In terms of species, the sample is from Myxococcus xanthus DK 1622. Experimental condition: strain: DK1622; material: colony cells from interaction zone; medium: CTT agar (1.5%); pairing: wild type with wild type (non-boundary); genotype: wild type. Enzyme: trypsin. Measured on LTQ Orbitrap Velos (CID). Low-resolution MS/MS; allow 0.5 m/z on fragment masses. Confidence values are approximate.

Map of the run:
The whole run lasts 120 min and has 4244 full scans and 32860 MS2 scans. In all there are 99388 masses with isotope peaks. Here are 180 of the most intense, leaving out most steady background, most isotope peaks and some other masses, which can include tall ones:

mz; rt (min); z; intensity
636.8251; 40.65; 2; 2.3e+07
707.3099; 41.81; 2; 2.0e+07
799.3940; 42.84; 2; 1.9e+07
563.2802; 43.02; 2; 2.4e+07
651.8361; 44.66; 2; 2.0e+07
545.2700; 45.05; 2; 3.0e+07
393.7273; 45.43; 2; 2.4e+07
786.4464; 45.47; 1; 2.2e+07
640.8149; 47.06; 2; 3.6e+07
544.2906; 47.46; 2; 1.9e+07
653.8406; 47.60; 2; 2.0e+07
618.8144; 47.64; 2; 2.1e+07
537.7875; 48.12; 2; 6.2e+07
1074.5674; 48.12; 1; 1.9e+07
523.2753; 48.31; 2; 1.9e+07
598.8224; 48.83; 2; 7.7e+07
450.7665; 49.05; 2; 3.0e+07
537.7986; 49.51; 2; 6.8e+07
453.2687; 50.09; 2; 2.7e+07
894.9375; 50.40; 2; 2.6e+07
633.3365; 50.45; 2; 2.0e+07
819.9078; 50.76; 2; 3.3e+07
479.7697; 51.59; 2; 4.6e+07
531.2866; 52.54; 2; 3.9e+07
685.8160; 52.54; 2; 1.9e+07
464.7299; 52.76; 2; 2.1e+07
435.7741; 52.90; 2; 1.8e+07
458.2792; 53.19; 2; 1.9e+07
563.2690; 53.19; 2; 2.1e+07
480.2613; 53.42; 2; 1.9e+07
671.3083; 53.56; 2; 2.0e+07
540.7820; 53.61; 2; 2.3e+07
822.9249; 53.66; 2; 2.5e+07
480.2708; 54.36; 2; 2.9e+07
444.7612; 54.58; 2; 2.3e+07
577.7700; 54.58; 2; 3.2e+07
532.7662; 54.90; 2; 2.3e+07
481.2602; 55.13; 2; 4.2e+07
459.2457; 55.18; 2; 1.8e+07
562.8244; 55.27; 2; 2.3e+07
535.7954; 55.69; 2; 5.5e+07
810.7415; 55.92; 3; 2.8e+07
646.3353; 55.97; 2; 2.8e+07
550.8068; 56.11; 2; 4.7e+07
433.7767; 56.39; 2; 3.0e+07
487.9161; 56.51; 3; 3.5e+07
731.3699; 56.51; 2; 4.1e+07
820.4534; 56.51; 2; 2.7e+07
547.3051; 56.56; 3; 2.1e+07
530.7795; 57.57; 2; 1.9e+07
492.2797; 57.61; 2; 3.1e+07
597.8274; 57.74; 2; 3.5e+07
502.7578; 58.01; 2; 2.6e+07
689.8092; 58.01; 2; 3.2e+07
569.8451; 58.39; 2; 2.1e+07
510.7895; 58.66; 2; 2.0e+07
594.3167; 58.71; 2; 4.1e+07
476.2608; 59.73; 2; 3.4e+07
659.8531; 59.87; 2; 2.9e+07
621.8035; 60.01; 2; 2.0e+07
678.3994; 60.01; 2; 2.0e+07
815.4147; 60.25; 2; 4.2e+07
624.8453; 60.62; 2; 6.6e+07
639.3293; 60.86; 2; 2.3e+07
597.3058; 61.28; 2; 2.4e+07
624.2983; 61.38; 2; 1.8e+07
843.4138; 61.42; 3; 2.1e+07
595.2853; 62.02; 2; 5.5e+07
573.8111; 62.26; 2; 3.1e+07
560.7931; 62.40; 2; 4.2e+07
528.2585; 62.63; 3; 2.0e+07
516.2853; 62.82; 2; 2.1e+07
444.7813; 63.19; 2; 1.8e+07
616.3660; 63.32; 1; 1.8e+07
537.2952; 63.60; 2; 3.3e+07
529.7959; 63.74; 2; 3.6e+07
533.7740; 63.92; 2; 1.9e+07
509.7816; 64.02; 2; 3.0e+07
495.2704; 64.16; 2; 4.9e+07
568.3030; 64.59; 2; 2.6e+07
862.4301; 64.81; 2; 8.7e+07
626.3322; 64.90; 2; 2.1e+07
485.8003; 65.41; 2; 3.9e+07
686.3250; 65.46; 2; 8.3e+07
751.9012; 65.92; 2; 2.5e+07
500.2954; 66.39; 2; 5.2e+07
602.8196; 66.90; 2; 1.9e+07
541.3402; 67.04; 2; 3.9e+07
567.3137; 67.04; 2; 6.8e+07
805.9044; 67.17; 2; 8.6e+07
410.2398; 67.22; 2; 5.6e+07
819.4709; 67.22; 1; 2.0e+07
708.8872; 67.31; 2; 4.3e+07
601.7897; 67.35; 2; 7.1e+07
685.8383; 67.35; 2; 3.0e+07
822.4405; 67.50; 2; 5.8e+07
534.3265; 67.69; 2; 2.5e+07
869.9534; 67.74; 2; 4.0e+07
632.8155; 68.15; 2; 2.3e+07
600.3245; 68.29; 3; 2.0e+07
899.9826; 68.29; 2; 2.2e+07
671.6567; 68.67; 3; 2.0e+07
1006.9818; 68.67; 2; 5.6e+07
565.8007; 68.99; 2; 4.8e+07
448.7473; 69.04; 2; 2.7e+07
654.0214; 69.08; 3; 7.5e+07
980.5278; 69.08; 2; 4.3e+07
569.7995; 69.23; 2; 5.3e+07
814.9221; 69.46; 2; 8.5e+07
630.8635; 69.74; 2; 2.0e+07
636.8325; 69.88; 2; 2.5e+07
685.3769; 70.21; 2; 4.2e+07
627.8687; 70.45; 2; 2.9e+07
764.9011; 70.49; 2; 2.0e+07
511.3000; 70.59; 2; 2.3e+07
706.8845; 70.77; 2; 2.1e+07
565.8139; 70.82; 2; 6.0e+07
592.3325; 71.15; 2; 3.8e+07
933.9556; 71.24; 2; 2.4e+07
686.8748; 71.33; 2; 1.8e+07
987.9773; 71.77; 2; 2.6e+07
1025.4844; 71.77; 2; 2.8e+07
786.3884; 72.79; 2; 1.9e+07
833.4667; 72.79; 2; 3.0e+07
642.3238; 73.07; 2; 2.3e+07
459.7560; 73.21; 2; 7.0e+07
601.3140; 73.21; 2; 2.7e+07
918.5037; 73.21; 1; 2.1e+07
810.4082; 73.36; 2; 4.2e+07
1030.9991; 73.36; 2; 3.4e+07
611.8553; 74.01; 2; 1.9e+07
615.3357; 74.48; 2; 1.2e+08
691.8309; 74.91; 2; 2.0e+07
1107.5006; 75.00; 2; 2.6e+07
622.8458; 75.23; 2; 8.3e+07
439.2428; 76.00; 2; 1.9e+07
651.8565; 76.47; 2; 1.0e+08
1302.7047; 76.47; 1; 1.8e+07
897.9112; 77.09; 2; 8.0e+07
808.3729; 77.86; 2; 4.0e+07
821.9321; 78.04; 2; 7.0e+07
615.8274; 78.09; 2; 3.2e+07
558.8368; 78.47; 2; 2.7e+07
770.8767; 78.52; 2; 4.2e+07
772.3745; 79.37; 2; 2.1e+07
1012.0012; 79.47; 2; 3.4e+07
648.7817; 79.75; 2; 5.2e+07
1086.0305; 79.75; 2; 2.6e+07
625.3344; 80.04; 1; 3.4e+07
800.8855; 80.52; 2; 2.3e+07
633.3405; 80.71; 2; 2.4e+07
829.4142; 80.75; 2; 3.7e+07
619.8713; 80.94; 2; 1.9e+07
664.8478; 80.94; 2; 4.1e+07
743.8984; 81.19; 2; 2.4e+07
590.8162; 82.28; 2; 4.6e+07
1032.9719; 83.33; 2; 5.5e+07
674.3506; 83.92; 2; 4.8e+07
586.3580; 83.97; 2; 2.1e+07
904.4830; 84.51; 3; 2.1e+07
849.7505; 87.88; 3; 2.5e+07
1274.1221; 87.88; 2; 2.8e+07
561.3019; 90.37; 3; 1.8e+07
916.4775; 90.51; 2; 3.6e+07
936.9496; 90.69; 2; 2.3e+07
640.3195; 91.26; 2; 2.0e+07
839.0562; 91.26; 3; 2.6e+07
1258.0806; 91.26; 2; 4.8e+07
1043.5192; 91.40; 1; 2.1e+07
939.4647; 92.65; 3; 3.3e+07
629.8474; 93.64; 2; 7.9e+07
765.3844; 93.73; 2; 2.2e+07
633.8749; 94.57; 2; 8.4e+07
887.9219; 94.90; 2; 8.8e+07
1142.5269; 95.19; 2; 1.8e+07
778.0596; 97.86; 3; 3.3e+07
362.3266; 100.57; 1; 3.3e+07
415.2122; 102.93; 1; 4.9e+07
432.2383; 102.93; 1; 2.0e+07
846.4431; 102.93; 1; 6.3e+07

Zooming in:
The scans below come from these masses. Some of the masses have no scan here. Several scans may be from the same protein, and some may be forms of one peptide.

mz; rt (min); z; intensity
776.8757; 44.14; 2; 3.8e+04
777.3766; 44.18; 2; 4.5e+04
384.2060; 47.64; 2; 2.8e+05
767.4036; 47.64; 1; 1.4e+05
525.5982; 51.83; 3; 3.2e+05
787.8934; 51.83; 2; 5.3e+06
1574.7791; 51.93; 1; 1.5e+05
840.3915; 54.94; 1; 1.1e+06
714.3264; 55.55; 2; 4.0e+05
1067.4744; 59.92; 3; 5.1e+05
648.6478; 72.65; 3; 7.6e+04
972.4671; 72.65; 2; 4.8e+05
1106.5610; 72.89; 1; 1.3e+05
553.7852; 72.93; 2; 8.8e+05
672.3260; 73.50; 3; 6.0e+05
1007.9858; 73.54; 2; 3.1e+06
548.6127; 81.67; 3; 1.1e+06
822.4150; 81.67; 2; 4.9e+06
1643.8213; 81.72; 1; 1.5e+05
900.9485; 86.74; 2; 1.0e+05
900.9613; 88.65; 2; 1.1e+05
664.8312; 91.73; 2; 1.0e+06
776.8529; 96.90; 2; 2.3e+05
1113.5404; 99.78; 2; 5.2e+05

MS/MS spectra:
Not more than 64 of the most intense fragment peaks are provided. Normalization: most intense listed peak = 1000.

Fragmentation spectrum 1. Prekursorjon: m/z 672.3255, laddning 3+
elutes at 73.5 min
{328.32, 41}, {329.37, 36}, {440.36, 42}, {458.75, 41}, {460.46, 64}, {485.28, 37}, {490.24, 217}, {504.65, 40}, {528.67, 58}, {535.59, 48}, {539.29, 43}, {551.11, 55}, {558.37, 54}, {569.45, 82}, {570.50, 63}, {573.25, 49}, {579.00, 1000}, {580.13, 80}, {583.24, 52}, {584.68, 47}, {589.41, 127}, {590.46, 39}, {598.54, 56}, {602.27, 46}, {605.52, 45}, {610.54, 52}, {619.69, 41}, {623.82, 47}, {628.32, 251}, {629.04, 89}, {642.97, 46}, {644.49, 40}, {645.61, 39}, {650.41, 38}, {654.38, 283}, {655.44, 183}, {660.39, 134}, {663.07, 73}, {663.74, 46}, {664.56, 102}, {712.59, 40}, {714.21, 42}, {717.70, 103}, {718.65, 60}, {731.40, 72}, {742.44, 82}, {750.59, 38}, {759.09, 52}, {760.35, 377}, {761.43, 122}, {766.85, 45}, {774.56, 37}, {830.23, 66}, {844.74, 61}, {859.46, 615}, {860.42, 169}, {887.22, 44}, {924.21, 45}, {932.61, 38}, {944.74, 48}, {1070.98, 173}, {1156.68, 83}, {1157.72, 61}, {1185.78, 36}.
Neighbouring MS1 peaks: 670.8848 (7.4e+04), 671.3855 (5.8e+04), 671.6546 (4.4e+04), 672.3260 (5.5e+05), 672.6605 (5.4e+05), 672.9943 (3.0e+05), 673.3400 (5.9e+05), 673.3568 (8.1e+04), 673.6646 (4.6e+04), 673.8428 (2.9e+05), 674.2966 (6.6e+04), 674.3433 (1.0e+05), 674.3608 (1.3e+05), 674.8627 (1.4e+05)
Fragment annotation:
mz,ion
490.24,y5
579.00,y11++
589.41,y6
590.46,y6 isotope
628.32,y12++
742.44,b7-H2O
760.35,b7
761.43,b7 isotope
859.46,b8
860.42,b8 isotope
1156.68,y11
1157.72,y11 isotope
Best hit: AVC(cam)DAGWVPNDLQVGQTGK - 0.90
Source protein: Electron transfer flavoprotein subunit alpha (etfA, Q1CZW7)

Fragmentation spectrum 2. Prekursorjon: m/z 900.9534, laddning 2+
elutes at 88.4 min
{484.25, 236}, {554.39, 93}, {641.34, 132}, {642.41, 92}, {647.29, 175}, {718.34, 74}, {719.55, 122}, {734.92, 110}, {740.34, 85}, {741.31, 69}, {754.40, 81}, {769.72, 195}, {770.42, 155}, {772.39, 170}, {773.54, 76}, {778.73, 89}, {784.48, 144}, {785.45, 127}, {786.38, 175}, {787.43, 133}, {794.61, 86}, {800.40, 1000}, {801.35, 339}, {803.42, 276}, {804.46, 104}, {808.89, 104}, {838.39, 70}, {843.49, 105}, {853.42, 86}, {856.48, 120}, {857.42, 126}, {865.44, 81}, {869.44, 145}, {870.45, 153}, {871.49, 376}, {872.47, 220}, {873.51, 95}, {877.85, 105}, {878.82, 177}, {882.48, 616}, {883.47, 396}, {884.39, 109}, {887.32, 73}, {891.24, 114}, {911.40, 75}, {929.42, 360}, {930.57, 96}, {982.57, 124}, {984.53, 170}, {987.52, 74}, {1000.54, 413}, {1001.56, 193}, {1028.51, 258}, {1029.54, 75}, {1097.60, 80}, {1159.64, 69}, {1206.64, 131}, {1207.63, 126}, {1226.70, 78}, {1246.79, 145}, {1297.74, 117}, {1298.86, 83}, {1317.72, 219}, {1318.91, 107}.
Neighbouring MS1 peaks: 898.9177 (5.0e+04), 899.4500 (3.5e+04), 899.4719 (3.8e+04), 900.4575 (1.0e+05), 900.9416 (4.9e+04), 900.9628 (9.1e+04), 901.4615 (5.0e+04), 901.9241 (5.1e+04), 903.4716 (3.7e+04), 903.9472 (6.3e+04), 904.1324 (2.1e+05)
Fragment annotation:
mz,ion
484.25,y4
647.29,y5
784.48,y6
853.42,y7-H2O
871.49,y7
872.47,y7 isotope
984.53,y8
1097.60,y9
1226.70,y10
1297.74,y11
1298.86,y11 isotope
1317.72,b12
1318.91,b12 isotope
Best hit: FDAGIAEIISHYPPDR - 0.90; alternatively LDLVLSMVEPPEGESGK via the M+1 peak - 0.05
Source protein: NADH dehydrogenase I, E subunit (MXAN_1086, Q1DDC7)

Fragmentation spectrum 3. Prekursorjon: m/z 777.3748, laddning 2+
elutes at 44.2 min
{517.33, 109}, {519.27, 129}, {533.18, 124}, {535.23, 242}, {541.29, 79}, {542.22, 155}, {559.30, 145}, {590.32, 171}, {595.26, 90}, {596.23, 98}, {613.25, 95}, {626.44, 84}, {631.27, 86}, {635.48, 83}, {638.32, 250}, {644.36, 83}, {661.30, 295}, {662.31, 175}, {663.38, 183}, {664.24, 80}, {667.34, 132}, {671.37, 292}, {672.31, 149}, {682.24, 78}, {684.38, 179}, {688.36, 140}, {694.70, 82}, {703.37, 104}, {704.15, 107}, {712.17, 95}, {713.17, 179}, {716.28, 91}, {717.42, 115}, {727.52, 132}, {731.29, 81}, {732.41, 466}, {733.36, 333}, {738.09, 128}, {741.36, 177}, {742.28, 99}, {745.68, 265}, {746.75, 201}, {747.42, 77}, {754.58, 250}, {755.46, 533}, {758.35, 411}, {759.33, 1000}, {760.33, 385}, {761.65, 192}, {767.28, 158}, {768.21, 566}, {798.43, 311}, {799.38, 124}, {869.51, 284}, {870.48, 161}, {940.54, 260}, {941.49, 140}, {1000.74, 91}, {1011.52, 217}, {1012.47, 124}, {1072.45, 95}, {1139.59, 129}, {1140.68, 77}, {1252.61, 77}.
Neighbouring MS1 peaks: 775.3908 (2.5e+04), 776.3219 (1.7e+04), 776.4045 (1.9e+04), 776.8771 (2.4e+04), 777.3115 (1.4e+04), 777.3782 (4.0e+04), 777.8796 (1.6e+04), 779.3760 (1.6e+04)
Fragment annotation:
mz,ion
519.27,y5
542.22,b6
590.32,y6
595.26,b7-H2O
596.23,b7-NH3
613.25,b7
644.36,y7-NH3
661.30,y7
667.34,b8-NH3
684.38,b8
732.41,y16-H2O++
741.36,y16++
755.46,b9
768.21,p-H2O++
798.43,y8
799.38,y8 isotope
869.51,y9
870.48,y9 isotope
940.54,y10
941.49,y10 isotope
1011.52,y11
1012.47,y11 isotope
1139.59,y13
1140.68,y13 isotope
Best hit: ANVEGAAAAHAASEAGR via the M+1 peak - 0.99
Source protein: Efflux transporter, HAE1 family, MFP subunit (MXAN_0091, Q1DG49)

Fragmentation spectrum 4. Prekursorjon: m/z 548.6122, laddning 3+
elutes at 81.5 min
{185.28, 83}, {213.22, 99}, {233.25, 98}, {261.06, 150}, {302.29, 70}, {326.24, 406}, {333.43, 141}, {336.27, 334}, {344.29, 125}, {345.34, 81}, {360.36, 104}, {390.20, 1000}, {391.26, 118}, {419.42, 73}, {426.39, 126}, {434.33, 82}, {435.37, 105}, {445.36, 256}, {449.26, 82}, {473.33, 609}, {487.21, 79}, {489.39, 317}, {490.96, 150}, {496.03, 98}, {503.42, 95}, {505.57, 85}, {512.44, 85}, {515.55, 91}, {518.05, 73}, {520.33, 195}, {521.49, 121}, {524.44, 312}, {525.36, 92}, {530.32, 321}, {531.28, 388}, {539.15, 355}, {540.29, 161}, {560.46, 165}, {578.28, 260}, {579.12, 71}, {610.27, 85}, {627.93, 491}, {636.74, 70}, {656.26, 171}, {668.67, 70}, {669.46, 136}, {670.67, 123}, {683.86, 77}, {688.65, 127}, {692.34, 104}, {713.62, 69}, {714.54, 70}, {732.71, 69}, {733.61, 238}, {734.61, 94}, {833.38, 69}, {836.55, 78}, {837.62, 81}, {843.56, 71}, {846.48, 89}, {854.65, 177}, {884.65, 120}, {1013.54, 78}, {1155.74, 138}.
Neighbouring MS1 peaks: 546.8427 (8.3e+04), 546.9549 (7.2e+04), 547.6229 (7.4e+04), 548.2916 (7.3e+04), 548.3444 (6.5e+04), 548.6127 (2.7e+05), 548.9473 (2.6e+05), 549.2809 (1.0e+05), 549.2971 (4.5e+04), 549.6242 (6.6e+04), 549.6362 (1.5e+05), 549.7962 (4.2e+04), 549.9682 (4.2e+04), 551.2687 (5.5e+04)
Fragment annotation:
mz,ion
333.43,y3
344.29,a3
390.20,y4
391.26,y4 isotope
489.39,y5
524.44,b5-H2O
525.36,b5-H2O isotope
560.46,y6
578.28,b12++
627.93,b13++
688.65,y8
843.56,b8
1013.54,b10
1155.74,b12
Best hit: EIEGLADDLGAAVGASR - 0.99
Source protein: Electron transfer flavoprotein subunit alpha (etfA, Q1CZW7)

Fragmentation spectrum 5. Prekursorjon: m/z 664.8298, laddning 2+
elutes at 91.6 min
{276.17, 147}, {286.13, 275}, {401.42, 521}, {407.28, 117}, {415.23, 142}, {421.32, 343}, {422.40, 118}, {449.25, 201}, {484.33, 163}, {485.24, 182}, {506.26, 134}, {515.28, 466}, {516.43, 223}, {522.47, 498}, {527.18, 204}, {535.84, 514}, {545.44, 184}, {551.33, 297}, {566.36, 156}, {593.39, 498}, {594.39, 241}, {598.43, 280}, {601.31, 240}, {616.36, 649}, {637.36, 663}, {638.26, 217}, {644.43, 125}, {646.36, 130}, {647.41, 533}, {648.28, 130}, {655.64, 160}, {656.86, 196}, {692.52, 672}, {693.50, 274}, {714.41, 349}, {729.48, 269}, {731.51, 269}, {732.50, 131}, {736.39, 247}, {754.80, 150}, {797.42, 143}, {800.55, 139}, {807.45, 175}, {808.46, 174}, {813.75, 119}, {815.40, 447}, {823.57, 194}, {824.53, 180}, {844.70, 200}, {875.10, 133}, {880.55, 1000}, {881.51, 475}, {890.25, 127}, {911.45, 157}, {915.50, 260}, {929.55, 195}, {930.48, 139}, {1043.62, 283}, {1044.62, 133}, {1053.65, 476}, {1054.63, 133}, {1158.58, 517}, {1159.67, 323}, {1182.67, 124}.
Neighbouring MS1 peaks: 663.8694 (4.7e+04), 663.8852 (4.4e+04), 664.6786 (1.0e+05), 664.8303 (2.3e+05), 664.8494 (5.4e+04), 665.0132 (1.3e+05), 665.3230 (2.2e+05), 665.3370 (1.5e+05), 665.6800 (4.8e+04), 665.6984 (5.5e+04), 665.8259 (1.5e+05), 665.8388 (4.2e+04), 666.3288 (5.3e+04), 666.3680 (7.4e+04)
Fragment annotation:
mz,ion
276.17,y2-H2O
286.13,b3
407.28,y3
421.32,a4
449.25,b4
506.26,b5
522.47,y4 or y9++
593.39,y5
594.39,y5 isotope
637.36,b6
638.26,b6 isotope
692.52,y6
693.50,y6 isotope
736.39,b7
807.45,b8
823.57,y7
880.55,y8
881.51,y8 isotope
1043.62,y9
1044.62,y9 isotope
1158.58,y10
1159.67,y10 isotope
1182.67,b11
Best hit: VADYGMVADLFK - 0.99
Source protein: Electron transfer flavoprotein subunit alpha (etfA, Q1CZW7)

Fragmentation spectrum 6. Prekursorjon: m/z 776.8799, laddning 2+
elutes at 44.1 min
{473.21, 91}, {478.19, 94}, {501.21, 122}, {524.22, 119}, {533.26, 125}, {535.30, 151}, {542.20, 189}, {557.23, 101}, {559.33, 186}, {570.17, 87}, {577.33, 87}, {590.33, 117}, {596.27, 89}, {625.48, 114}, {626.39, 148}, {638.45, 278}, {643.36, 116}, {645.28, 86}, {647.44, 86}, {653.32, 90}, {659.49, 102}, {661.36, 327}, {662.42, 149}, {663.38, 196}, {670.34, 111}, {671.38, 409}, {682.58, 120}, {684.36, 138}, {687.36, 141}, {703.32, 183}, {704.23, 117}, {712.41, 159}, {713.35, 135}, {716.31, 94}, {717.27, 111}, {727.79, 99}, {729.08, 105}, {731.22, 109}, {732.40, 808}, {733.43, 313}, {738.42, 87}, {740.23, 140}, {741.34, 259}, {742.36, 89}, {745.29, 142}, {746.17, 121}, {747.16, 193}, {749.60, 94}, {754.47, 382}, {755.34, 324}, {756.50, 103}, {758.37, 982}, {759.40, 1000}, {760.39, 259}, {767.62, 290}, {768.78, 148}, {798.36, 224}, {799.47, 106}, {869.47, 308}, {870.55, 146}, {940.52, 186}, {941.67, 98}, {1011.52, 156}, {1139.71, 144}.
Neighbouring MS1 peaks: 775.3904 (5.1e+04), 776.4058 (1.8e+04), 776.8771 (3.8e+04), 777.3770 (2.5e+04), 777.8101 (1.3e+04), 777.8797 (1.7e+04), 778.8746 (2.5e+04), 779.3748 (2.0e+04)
Fragment annotation:
mz,ion
524.22,b6-H2O
542.20,b6
590.33,y6
596.27,b7-NH3
643.36,y7-H2O
661.36,y7
662.42,y7 isotope
684.36,b8
738.42,b9-NH3
741.34,y16++
798.36,y8
799.47,y8 isotope
869.47,y9
870.55,y9 isotope
940.52,y10
941.67,y10 isotope
1011.52,y11
1139.71,y13
Best hit: ANVEGAAAAHAASEAGR - 0.99
Source protein: Efflux transporter, HAE1 family, MFP subunit (MXAN_0091, Q1DG49)

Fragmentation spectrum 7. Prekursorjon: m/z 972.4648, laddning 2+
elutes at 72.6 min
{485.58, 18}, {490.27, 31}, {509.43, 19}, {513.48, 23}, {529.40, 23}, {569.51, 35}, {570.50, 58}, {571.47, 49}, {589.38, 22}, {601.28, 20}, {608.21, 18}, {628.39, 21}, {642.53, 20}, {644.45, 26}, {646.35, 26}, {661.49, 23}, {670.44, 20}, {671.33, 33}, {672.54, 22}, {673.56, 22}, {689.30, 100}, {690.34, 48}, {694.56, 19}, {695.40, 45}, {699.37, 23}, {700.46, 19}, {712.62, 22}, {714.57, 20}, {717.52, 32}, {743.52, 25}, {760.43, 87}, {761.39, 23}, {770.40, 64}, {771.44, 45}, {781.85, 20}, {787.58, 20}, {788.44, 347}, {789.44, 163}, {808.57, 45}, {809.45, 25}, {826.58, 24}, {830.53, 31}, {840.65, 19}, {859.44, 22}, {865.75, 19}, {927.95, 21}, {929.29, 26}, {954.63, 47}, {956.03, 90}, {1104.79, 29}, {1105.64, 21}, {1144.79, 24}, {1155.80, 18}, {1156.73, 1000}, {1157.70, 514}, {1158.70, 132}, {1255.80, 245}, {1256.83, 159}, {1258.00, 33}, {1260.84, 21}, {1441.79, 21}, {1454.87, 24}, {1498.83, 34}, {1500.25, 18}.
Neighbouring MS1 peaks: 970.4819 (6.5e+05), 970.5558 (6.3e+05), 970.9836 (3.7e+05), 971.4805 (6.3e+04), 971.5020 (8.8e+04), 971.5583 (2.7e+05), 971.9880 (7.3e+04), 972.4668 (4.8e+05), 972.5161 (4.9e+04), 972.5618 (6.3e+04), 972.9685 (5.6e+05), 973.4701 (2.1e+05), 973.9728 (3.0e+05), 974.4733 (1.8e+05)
Relative to scan 1, the neutral mass is about 71.04 Da lighter. The peaks in common include scan 1's y5, y6, y11 and y12++. Shifted by that mass: scan 1's b7 to 689.30 (b6 here), b8 to 788.44 (b7 here).
Fragment annotation:
mz,ion
490.27,y5
589.38,y6
628.39,y12++
661.49,a6
671.33,b6-H2O
689.30,b6
690.34,b6 isotope
699.37,y7-H2O
717.52,y7
760.43,a7
770.40,b7-H2O
788.44,b7
789.44,b7 isotope
830.53,y8
1156.73,y11
1157.70,y11 isotope
1255.80,y12
1256.83,y12 isotope
1441.79,y13
1454.87,b13
1498.83,y14
Best hit: VC(cam)DAGWVPNDLQVGQTGK - 0.90
Source protein: Electron transfer flavoprotein subunit alpha (etfA, Q1CZW7)

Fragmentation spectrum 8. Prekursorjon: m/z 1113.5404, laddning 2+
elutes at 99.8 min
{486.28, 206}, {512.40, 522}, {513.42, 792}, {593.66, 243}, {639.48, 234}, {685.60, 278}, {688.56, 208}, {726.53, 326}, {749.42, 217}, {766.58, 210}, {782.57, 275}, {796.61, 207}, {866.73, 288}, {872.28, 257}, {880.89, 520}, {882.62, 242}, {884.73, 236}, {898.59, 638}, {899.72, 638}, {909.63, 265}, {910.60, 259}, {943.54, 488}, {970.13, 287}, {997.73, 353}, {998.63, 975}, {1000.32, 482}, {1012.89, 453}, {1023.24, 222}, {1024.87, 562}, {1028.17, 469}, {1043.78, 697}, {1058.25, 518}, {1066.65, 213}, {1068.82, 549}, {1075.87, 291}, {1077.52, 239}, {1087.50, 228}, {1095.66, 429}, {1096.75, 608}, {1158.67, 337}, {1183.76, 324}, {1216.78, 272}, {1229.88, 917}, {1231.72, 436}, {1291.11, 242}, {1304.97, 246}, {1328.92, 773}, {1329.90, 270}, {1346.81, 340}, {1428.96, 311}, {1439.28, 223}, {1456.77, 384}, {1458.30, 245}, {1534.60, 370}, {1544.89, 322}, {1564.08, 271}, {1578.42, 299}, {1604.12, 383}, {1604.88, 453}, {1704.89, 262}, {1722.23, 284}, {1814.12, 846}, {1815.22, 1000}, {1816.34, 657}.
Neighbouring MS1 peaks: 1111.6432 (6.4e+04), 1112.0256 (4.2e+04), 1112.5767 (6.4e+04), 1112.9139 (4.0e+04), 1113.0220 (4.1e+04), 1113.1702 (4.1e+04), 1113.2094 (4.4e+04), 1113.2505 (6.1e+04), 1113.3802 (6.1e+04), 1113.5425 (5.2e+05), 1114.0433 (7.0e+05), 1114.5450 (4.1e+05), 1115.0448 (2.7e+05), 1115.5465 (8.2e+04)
Relative to scan 5, the neutral mass is about 897.42 Da heavier. Recurring here: that scan's y5, y8, y9 and y10. Moved by the same mass: scan 5's b3 to 1183.76 (b11 here), b4 to 1346.81 (b12 here), b8 to 1704.89 (b16 here).
Fragment annotation:
mz,ion
593.66,y5
880.89,y8
898.59,b8
997.73,b9
1043.78,y9
1068.82,b10
1158.67,y10
1183.76,b11
1229.88,y11
1328.92,y12
1346.81,b12
1456.77,y13
1604.12,y14
1704.89,b16
1814.12,y16
1815.22,y16 isotope
Best hit: DPEAPIFQVADYGMVADLFK - 0.99
Source protein: Electron transfer flavoprotein subunit alpha (etfA, Q1CZW7)

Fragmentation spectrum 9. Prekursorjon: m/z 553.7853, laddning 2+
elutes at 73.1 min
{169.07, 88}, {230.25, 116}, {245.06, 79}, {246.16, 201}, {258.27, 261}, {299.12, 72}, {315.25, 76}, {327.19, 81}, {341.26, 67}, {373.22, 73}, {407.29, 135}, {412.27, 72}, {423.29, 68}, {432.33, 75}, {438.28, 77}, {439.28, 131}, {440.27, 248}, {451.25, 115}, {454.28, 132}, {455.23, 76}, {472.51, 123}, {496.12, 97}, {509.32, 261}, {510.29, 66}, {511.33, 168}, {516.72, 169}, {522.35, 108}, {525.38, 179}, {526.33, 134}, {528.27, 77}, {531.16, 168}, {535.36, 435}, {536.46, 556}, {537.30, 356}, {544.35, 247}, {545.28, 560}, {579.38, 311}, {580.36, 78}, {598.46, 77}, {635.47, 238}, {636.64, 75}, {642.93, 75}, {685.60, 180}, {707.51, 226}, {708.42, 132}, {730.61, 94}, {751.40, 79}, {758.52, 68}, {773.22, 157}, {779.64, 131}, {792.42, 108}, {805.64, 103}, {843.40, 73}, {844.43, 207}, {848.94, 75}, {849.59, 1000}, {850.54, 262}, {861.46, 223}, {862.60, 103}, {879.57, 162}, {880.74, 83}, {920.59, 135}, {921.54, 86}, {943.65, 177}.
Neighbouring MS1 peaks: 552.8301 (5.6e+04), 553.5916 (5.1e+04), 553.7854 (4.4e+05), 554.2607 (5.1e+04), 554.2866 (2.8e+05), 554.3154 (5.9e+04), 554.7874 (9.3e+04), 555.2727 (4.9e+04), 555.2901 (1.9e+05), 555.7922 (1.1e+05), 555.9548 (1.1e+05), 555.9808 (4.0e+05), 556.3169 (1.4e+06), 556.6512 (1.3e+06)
Fragment annotation:
mz,ion
230.25,a2
246.16,y2
258.27,b2
315.25,b3
412.27,b4-NH3
432.33,y4
511.33,b5-NH3
528.27,b5
545.28,p-H2O++
579.38,y5
580.36,y5 isotope
792.42,y7
843.40,b8-H2O
844.43,b8-NH3
849.59,y8
850.54,y8 isotope
861.46,b8
862.60,b8 isotope
920.59,y9
921.54,y9 isotope
Best hit: WAGNVFADVK - 0.99
Source protein: Electron transfer flavoprotein subunit alpha (etfA, Q1CZW7)

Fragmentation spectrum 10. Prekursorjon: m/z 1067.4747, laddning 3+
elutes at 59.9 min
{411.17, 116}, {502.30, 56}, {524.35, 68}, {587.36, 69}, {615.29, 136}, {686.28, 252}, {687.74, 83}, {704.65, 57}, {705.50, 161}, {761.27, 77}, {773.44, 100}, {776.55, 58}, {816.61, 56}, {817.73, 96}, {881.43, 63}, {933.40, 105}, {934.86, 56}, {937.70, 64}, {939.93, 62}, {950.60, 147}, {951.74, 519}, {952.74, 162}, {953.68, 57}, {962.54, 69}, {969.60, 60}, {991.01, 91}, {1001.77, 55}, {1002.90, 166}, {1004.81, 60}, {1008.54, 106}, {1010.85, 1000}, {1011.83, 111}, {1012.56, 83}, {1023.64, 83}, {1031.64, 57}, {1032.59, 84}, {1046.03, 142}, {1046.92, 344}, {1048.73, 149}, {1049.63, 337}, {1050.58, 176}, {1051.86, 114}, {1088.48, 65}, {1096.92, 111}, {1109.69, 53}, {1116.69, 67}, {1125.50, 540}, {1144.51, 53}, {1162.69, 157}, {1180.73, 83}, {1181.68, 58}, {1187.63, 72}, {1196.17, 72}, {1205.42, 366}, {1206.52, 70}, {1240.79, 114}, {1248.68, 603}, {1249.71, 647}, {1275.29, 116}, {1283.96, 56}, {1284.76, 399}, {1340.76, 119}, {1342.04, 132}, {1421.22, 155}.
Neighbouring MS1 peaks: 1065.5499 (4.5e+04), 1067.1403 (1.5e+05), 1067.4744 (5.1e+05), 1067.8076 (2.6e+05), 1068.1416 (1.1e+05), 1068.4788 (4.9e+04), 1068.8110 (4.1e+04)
Fragment annotation:
mz,ion
502.30,b4-H2O
615.29,b5-H2O
686.28,b6-H2O
705.50,y12++
773.44,b7-H2O
776.55,y7
933.40,b8-H2O
962.54,y16++
991.01,y26+++
1008.54,b9
1010.85,y17++
1032.59,y9-H2O
1046.92,y18++
1096.92,y19++
1116.69,y20-H2O++
1125.50,y20++
1144.51,b20++
1205.42,y21++
1284.76,y23++
1421.22,y25++
Best hit: ETEC(cam)LASC(cam)GTAPC(cam)LQIN(deam)EDHHESLTQAK - 0.45; alternatively ETEC(cam)LASC(cam)GTAPC(cam)LQ(deam)INEDHHESLTQAK - 0.40; alternatively ETEC(cam)LASC(cam)GTAPC(cam)LQINEDHHESLTQAK via the M+1 peak - 0.05
Source protein: NADH dehydrogenase I, E subunit (MXAN_1086, Q1DDC7)

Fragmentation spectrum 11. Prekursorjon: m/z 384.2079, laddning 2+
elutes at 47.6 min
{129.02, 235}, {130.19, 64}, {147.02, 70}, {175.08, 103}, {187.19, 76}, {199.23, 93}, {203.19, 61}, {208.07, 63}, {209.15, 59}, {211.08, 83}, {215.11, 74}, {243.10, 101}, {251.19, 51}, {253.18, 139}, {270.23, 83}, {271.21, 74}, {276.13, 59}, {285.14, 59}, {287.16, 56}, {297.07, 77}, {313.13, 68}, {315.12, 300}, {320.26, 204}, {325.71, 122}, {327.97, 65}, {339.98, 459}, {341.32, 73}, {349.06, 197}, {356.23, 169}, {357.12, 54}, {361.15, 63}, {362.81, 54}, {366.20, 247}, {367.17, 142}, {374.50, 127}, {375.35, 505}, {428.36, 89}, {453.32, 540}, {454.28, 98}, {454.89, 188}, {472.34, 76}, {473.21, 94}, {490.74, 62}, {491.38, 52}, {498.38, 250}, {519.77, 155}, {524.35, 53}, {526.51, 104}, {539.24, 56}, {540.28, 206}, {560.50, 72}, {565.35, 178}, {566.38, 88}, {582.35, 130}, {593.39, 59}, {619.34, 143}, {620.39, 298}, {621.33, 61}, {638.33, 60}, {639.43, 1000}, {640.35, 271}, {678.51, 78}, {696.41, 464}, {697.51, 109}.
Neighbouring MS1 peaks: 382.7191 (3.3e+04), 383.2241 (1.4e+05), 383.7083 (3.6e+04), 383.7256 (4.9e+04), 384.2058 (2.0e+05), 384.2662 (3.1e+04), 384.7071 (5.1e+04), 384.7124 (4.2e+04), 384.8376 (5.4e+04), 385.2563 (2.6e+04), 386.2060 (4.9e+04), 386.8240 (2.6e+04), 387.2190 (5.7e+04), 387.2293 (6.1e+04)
Fragment annotation:
mz,ion
129.02,b2
203.19,y2
287.16,a4
297.07,b4-H2O
315.12,b4
320.26,y6++
375.35,p-H2O++
428.36,b5
453.32,y4
454.28,y4 isotope
565.35,b6
566.38,b6 isotope
582.35,y5
639.43,y6
640.35,y6 isotope
696.41,y7
697.51,y7 isotope
Best hit: AGGELHIA - 0.99
Source protein: Electron transfer flavoprotein subunit alpha (etfA, Q1CZW7)

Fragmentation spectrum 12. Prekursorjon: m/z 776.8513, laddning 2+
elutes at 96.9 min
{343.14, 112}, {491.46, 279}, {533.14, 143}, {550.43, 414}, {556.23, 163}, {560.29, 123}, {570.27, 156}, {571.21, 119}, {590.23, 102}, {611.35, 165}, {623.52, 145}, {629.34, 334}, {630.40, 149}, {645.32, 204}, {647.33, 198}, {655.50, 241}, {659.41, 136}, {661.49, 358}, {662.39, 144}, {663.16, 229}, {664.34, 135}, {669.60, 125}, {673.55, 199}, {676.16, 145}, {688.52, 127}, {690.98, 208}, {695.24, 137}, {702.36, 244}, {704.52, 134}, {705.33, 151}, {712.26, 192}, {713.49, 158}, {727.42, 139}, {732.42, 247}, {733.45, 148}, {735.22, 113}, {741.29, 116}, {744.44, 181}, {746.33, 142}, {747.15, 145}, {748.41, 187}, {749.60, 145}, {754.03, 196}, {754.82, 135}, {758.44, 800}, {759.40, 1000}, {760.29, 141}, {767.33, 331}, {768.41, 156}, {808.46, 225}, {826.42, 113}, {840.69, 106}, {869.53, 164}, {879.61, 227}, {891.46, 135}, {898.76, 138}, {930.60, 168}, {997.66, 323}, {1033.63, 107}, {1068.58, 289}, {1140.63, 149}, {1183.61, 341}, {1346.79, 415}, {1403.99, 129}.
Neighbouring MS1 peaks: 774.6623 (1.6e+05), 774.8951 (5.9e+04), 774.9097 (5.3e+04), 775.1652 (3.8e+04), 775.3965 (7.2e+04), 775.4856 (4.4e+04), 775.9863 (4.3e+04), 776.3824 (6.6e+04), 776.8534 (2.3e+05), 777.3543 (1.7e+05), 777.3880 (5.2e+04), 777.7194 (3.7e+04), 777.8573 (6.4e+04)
Against scan 8, the neutral mass is about 673.38 Da lighter. Shared peaks include that scan's b8, b9, b10, b11 and b12. Moved by the same mass: scan 8's y11 to 556.23 (y5 here), y12 to 655.50 (y6 here), y14 to 930.60 (y8 here), y16 to 1140.63 (y10 here).
Fragment annotation:
mz,ion
556.23,y5
623.52,b6
655.50,y6
898.76,b8
930.60,y8
997.66,b9
1068.58,b10
1140.63,y10
1183.61,b11
1346.79,b12
Best hit: DPEAPIFQVADYGM - 0.99
Source protein: Electron transfer flavoprotein subunit alpha (etfA, Q1CZW7)

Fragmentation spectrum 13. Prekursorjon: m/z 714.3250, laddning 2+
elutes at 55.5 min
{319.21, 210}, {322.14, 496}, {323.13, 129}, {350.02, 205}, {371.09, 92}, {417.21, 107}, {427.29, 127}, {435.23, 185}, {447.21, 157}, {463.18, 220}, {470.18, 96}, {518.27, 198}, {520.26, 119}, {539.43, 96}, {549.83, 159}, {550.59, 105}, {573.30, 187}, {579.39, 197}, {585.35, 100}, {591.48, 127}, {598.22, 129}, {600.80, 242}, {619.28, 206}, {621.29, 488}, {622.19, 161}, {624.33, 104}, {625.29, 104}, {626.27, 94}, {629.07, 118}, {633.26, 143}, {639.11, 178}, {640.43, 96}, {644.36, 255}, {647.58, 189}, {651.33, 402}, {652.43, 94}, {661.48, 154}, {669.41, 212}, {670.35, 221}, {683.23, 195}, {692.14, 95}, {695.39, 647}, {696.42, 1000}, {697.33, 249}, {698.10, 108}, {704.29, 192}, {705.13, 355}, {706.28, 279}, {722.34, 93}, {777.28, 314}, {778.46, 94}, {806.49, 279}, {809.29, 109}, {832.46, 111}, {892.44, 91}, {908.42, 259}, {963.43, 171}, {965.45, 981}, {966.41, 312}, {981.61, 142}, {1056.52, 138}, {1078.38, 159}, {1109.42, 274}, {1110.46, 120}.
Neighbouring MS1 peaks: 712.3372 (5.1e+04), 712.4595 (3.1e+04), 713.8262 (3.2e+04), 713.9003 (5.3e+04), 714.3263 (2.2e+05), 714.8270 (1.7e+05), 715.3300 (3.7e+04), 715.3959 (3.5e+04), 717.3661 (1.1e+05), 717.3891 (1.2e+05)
Fragment annotation:
mz,ion
319.21,y3
322.14,a3
350.02,b3
435.23,a4
447.21,y4
463.18,b4
518.27,y5
520.26,b5
619.28,y6
621.29,y12++
633.26,b6-H2O
651.33,b6
652.43,b6 isotope
704.29,b7-H2O
705.13,p-H2O++
706.28,y7
722.34,b7
777.28,y8
778.46,y8 isotope
809.29,b8
892.44,b9-H2O
908.42,y9
963.43,b10-H2O
965.45,y10
966.41,y10 isotope
1078.38,y11
1109.42,b11
1110.46,b11 isotope
Best hit: ADYIGMASTAQGKD - 0.99
Source protein: Electron transfer flavoprotein subunit alpha (etfA, Q1CZW7)

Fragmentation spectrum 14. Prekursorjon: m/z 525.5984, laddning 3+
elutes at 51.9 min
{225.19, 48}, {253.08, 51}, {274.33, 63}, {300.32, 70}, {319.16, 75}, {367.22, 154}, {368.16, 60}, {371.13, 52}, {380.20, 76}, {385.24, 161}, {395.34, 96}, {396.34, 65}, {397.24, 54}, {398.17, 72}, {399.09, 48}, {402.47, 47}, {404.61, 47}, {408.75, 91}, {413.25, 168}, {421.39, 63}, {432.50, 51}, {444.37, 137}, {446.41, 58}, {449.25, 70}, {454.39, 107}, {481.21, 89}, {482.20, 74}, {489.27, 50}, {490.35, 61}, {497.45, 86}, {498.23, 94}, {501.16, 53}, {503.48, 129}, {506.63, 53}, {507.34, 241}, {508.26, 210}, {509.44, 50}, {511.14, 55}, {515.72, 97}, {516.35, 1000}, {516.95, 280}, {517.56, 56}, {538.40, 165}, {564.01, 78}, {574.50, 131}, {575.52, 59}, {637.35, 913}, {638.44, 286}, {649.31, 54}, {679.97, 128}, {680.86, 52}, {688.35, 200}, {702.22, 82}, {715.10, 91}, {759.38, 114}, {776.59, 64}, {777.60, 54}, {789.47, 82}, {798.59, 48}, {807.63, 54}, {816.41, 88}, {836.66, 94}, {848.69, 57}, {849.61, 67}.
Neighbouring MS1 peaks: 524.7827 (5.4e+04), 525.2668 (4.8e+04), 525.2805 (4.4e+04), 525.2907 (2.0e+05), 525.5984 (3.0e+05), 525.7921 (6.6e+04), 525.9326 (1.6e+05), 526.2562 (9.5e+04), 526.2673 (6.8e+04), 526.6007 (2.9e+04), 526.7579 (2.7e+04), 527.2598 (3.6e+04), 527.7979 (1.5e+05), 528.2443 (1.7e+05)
Fragment annotation:
mz,ion
408.75,y9++ or b9++
444.37,y10++
446.41,y4
449.25,b4
515.72,y12++
637.35,y14++
688.35,b7
702.22,y15++ or y7
715.10,b16++
759.38,y8 or b8
816.41,y9 or b9
Best hit: ATEFPAAAGGQGAAEVK - 0.99
Source protein: Electron transfer flavoprotein subunit alpha (etfA, Q1CZW7)

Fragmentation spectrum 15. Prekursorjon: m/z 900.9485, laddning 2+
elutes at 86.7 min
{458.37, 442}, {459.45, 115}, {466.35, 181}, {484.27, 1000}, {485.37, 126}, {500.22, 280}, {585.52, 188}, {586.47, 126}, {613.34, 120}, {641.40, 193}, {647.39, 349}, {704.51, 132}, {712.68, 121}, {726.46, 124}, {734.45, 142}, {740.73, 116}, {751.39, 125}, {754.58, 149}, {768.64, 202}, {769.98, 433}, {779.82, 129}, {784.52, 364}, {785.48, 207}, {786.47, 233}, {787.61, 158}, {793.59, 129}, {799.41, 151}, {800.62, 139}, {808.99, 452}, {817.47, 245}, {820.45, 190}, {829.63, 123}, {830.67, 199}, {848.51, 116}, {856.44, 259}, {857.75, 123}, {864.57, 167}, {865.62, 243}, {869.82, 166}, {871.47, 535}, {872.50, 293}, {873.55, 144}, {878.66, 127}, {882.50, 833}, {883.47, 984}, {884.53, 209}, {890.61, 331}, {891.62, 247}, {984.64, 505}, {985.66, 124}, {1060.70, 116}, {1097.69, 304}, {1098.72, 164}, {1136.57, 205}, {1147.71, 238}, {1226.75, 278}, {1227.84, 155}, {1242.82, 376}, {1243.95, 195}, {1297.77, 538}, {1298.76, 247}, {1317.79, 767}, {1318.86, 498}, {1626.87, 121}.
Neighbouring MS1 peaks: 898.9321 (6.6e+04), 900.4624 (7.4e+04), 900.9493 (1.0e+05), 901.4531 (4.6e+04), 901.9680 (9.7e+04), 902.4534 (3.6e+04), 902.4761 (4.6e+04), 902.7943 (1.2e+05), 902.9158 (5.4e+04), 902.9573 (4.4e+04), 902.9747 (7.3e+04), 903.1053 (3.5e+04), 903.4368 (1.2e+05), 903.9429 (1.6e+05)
Same precursor as scan 2, but 2 min earlier. Recurring here: scan 2's y4, y5, y6, y7, y8, y9, y10 and y11.
Fragment annotation:
mz,ion
466.35,y4-H2O
484.27,y4
485.37,y4 isotope
647.39,y5
704.51,b7
734.45,y13++
769.98,y14++
784.52,y6
785.48,y6 isotope
817.47,b8
871.47,y7
872.50,y7 isotope
984.64,y8
985.66,y8 isotope
1097.69,y9
1098.72,y9 isotope
1226.75,y10
1227.84,y10 isotope
1297.77,y11
1298.76,y11 isotope
1317.79,b12
1318.86,b12 isotope
1626.87,b15
Best hit: FDAGIAEIISHYPPDR - 0.99
Source protein: NADH dehydrogenase I, E subunit (MXAN_1086, Q1DDC7)

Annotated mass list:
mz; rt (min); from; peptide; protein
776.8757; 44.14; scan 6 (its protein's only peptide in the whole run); ANVEGAAAAHAASEAGR; Efflux transporter, HAE1 family, MFP subunit (Q1DG49) (rests on one peptide)
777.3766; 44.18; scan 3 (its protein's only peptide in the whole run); ANVEGAAAAHAASEAGR via the M+1 peak; Efflux transporter, HAE1 family, MFP subunit (Q1DG49) (rests on one peptide)
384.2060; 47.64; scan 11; AGGELHIA; etfA
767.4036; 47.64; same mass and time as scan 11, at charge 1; AGGELHIA; etfA
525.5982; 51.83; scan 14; ATEFPAAAGGQGAAEVK; etfA
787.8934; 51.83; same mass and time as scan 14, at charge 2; ATEFPAAAGGQGAAEVK; etfA
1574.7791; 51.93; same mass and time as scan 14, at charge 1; ATEFPAAAGGQGAAEVK; etfA
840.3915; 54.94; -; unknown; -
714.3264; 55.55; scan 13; ADYIGMASTAQGKD; etfA
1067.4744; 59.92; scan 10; ETEC(cam)LASC(cam)GTAPC(cam)LQIN(deam)EDHHESLTQAK (modification uncertain); NADH dehydrogenase I, E subunit (Q1DDC7)
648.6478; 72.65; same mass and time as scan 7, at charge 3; VC(cam)DAGWVPNDLQVGQTGK; etfA
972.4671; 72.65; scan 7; VC(cam)DAGWVPNDLQVGQTGK; etfA
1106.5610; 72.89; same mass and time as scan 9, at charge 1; WAGNVFADVK; etfA
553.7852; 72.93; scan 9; WAGNVFADVK; etfA
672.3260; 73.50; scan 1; AVC(cam)DAGWVPNDLQVGQTGK; etfA
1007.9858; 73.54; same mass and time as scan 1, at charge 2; AVC(cam)DAGWVPNDLQVGQTGK; etfA
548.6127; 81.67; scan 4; EIEGLADDLGAAVGASR; etfA
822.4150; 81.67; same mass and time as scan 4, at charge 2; EIEGLADDLGAAVGASR; etfA
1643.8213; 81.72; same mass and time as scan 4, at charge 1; EIEGLADDLGAAVGASR; etfA
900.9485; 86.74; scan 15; FDAGIAEIISHYPPDR; NADH dehydrogenase I, E subunit (Q1DDC7)
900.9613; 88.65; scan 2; FDAGIAEIISHYPPDR; NADH dehydrogenase I, E subunit (Q1DDC7)
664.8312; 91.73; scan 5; VADYGMVADLFK; etfA
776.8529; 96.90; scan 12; DPEAPIFQVADYGM; etfA
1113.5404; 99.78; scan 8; DPEAPIFQVADYGMVADLFK; etfA

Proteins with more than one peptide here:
- Scans 1, 4, 5, 7, 8, 9, 11, 12, 13 and 14: 10 peptides of Electron transfer flavoprotein subunit alpha (etfA, Q1CZW7). These scans cover residues 34-41, 91-104, 138-147, 159-175, 220-255 and 289-308 of its 321 residues.
- Scans 2, 10 and 15: 2 peptides of NADH dehydrogenase I, E subunit (MXAN_1086, Q1DDC7). These scans cover residues 14-29 and 126-153 of its 162 residues.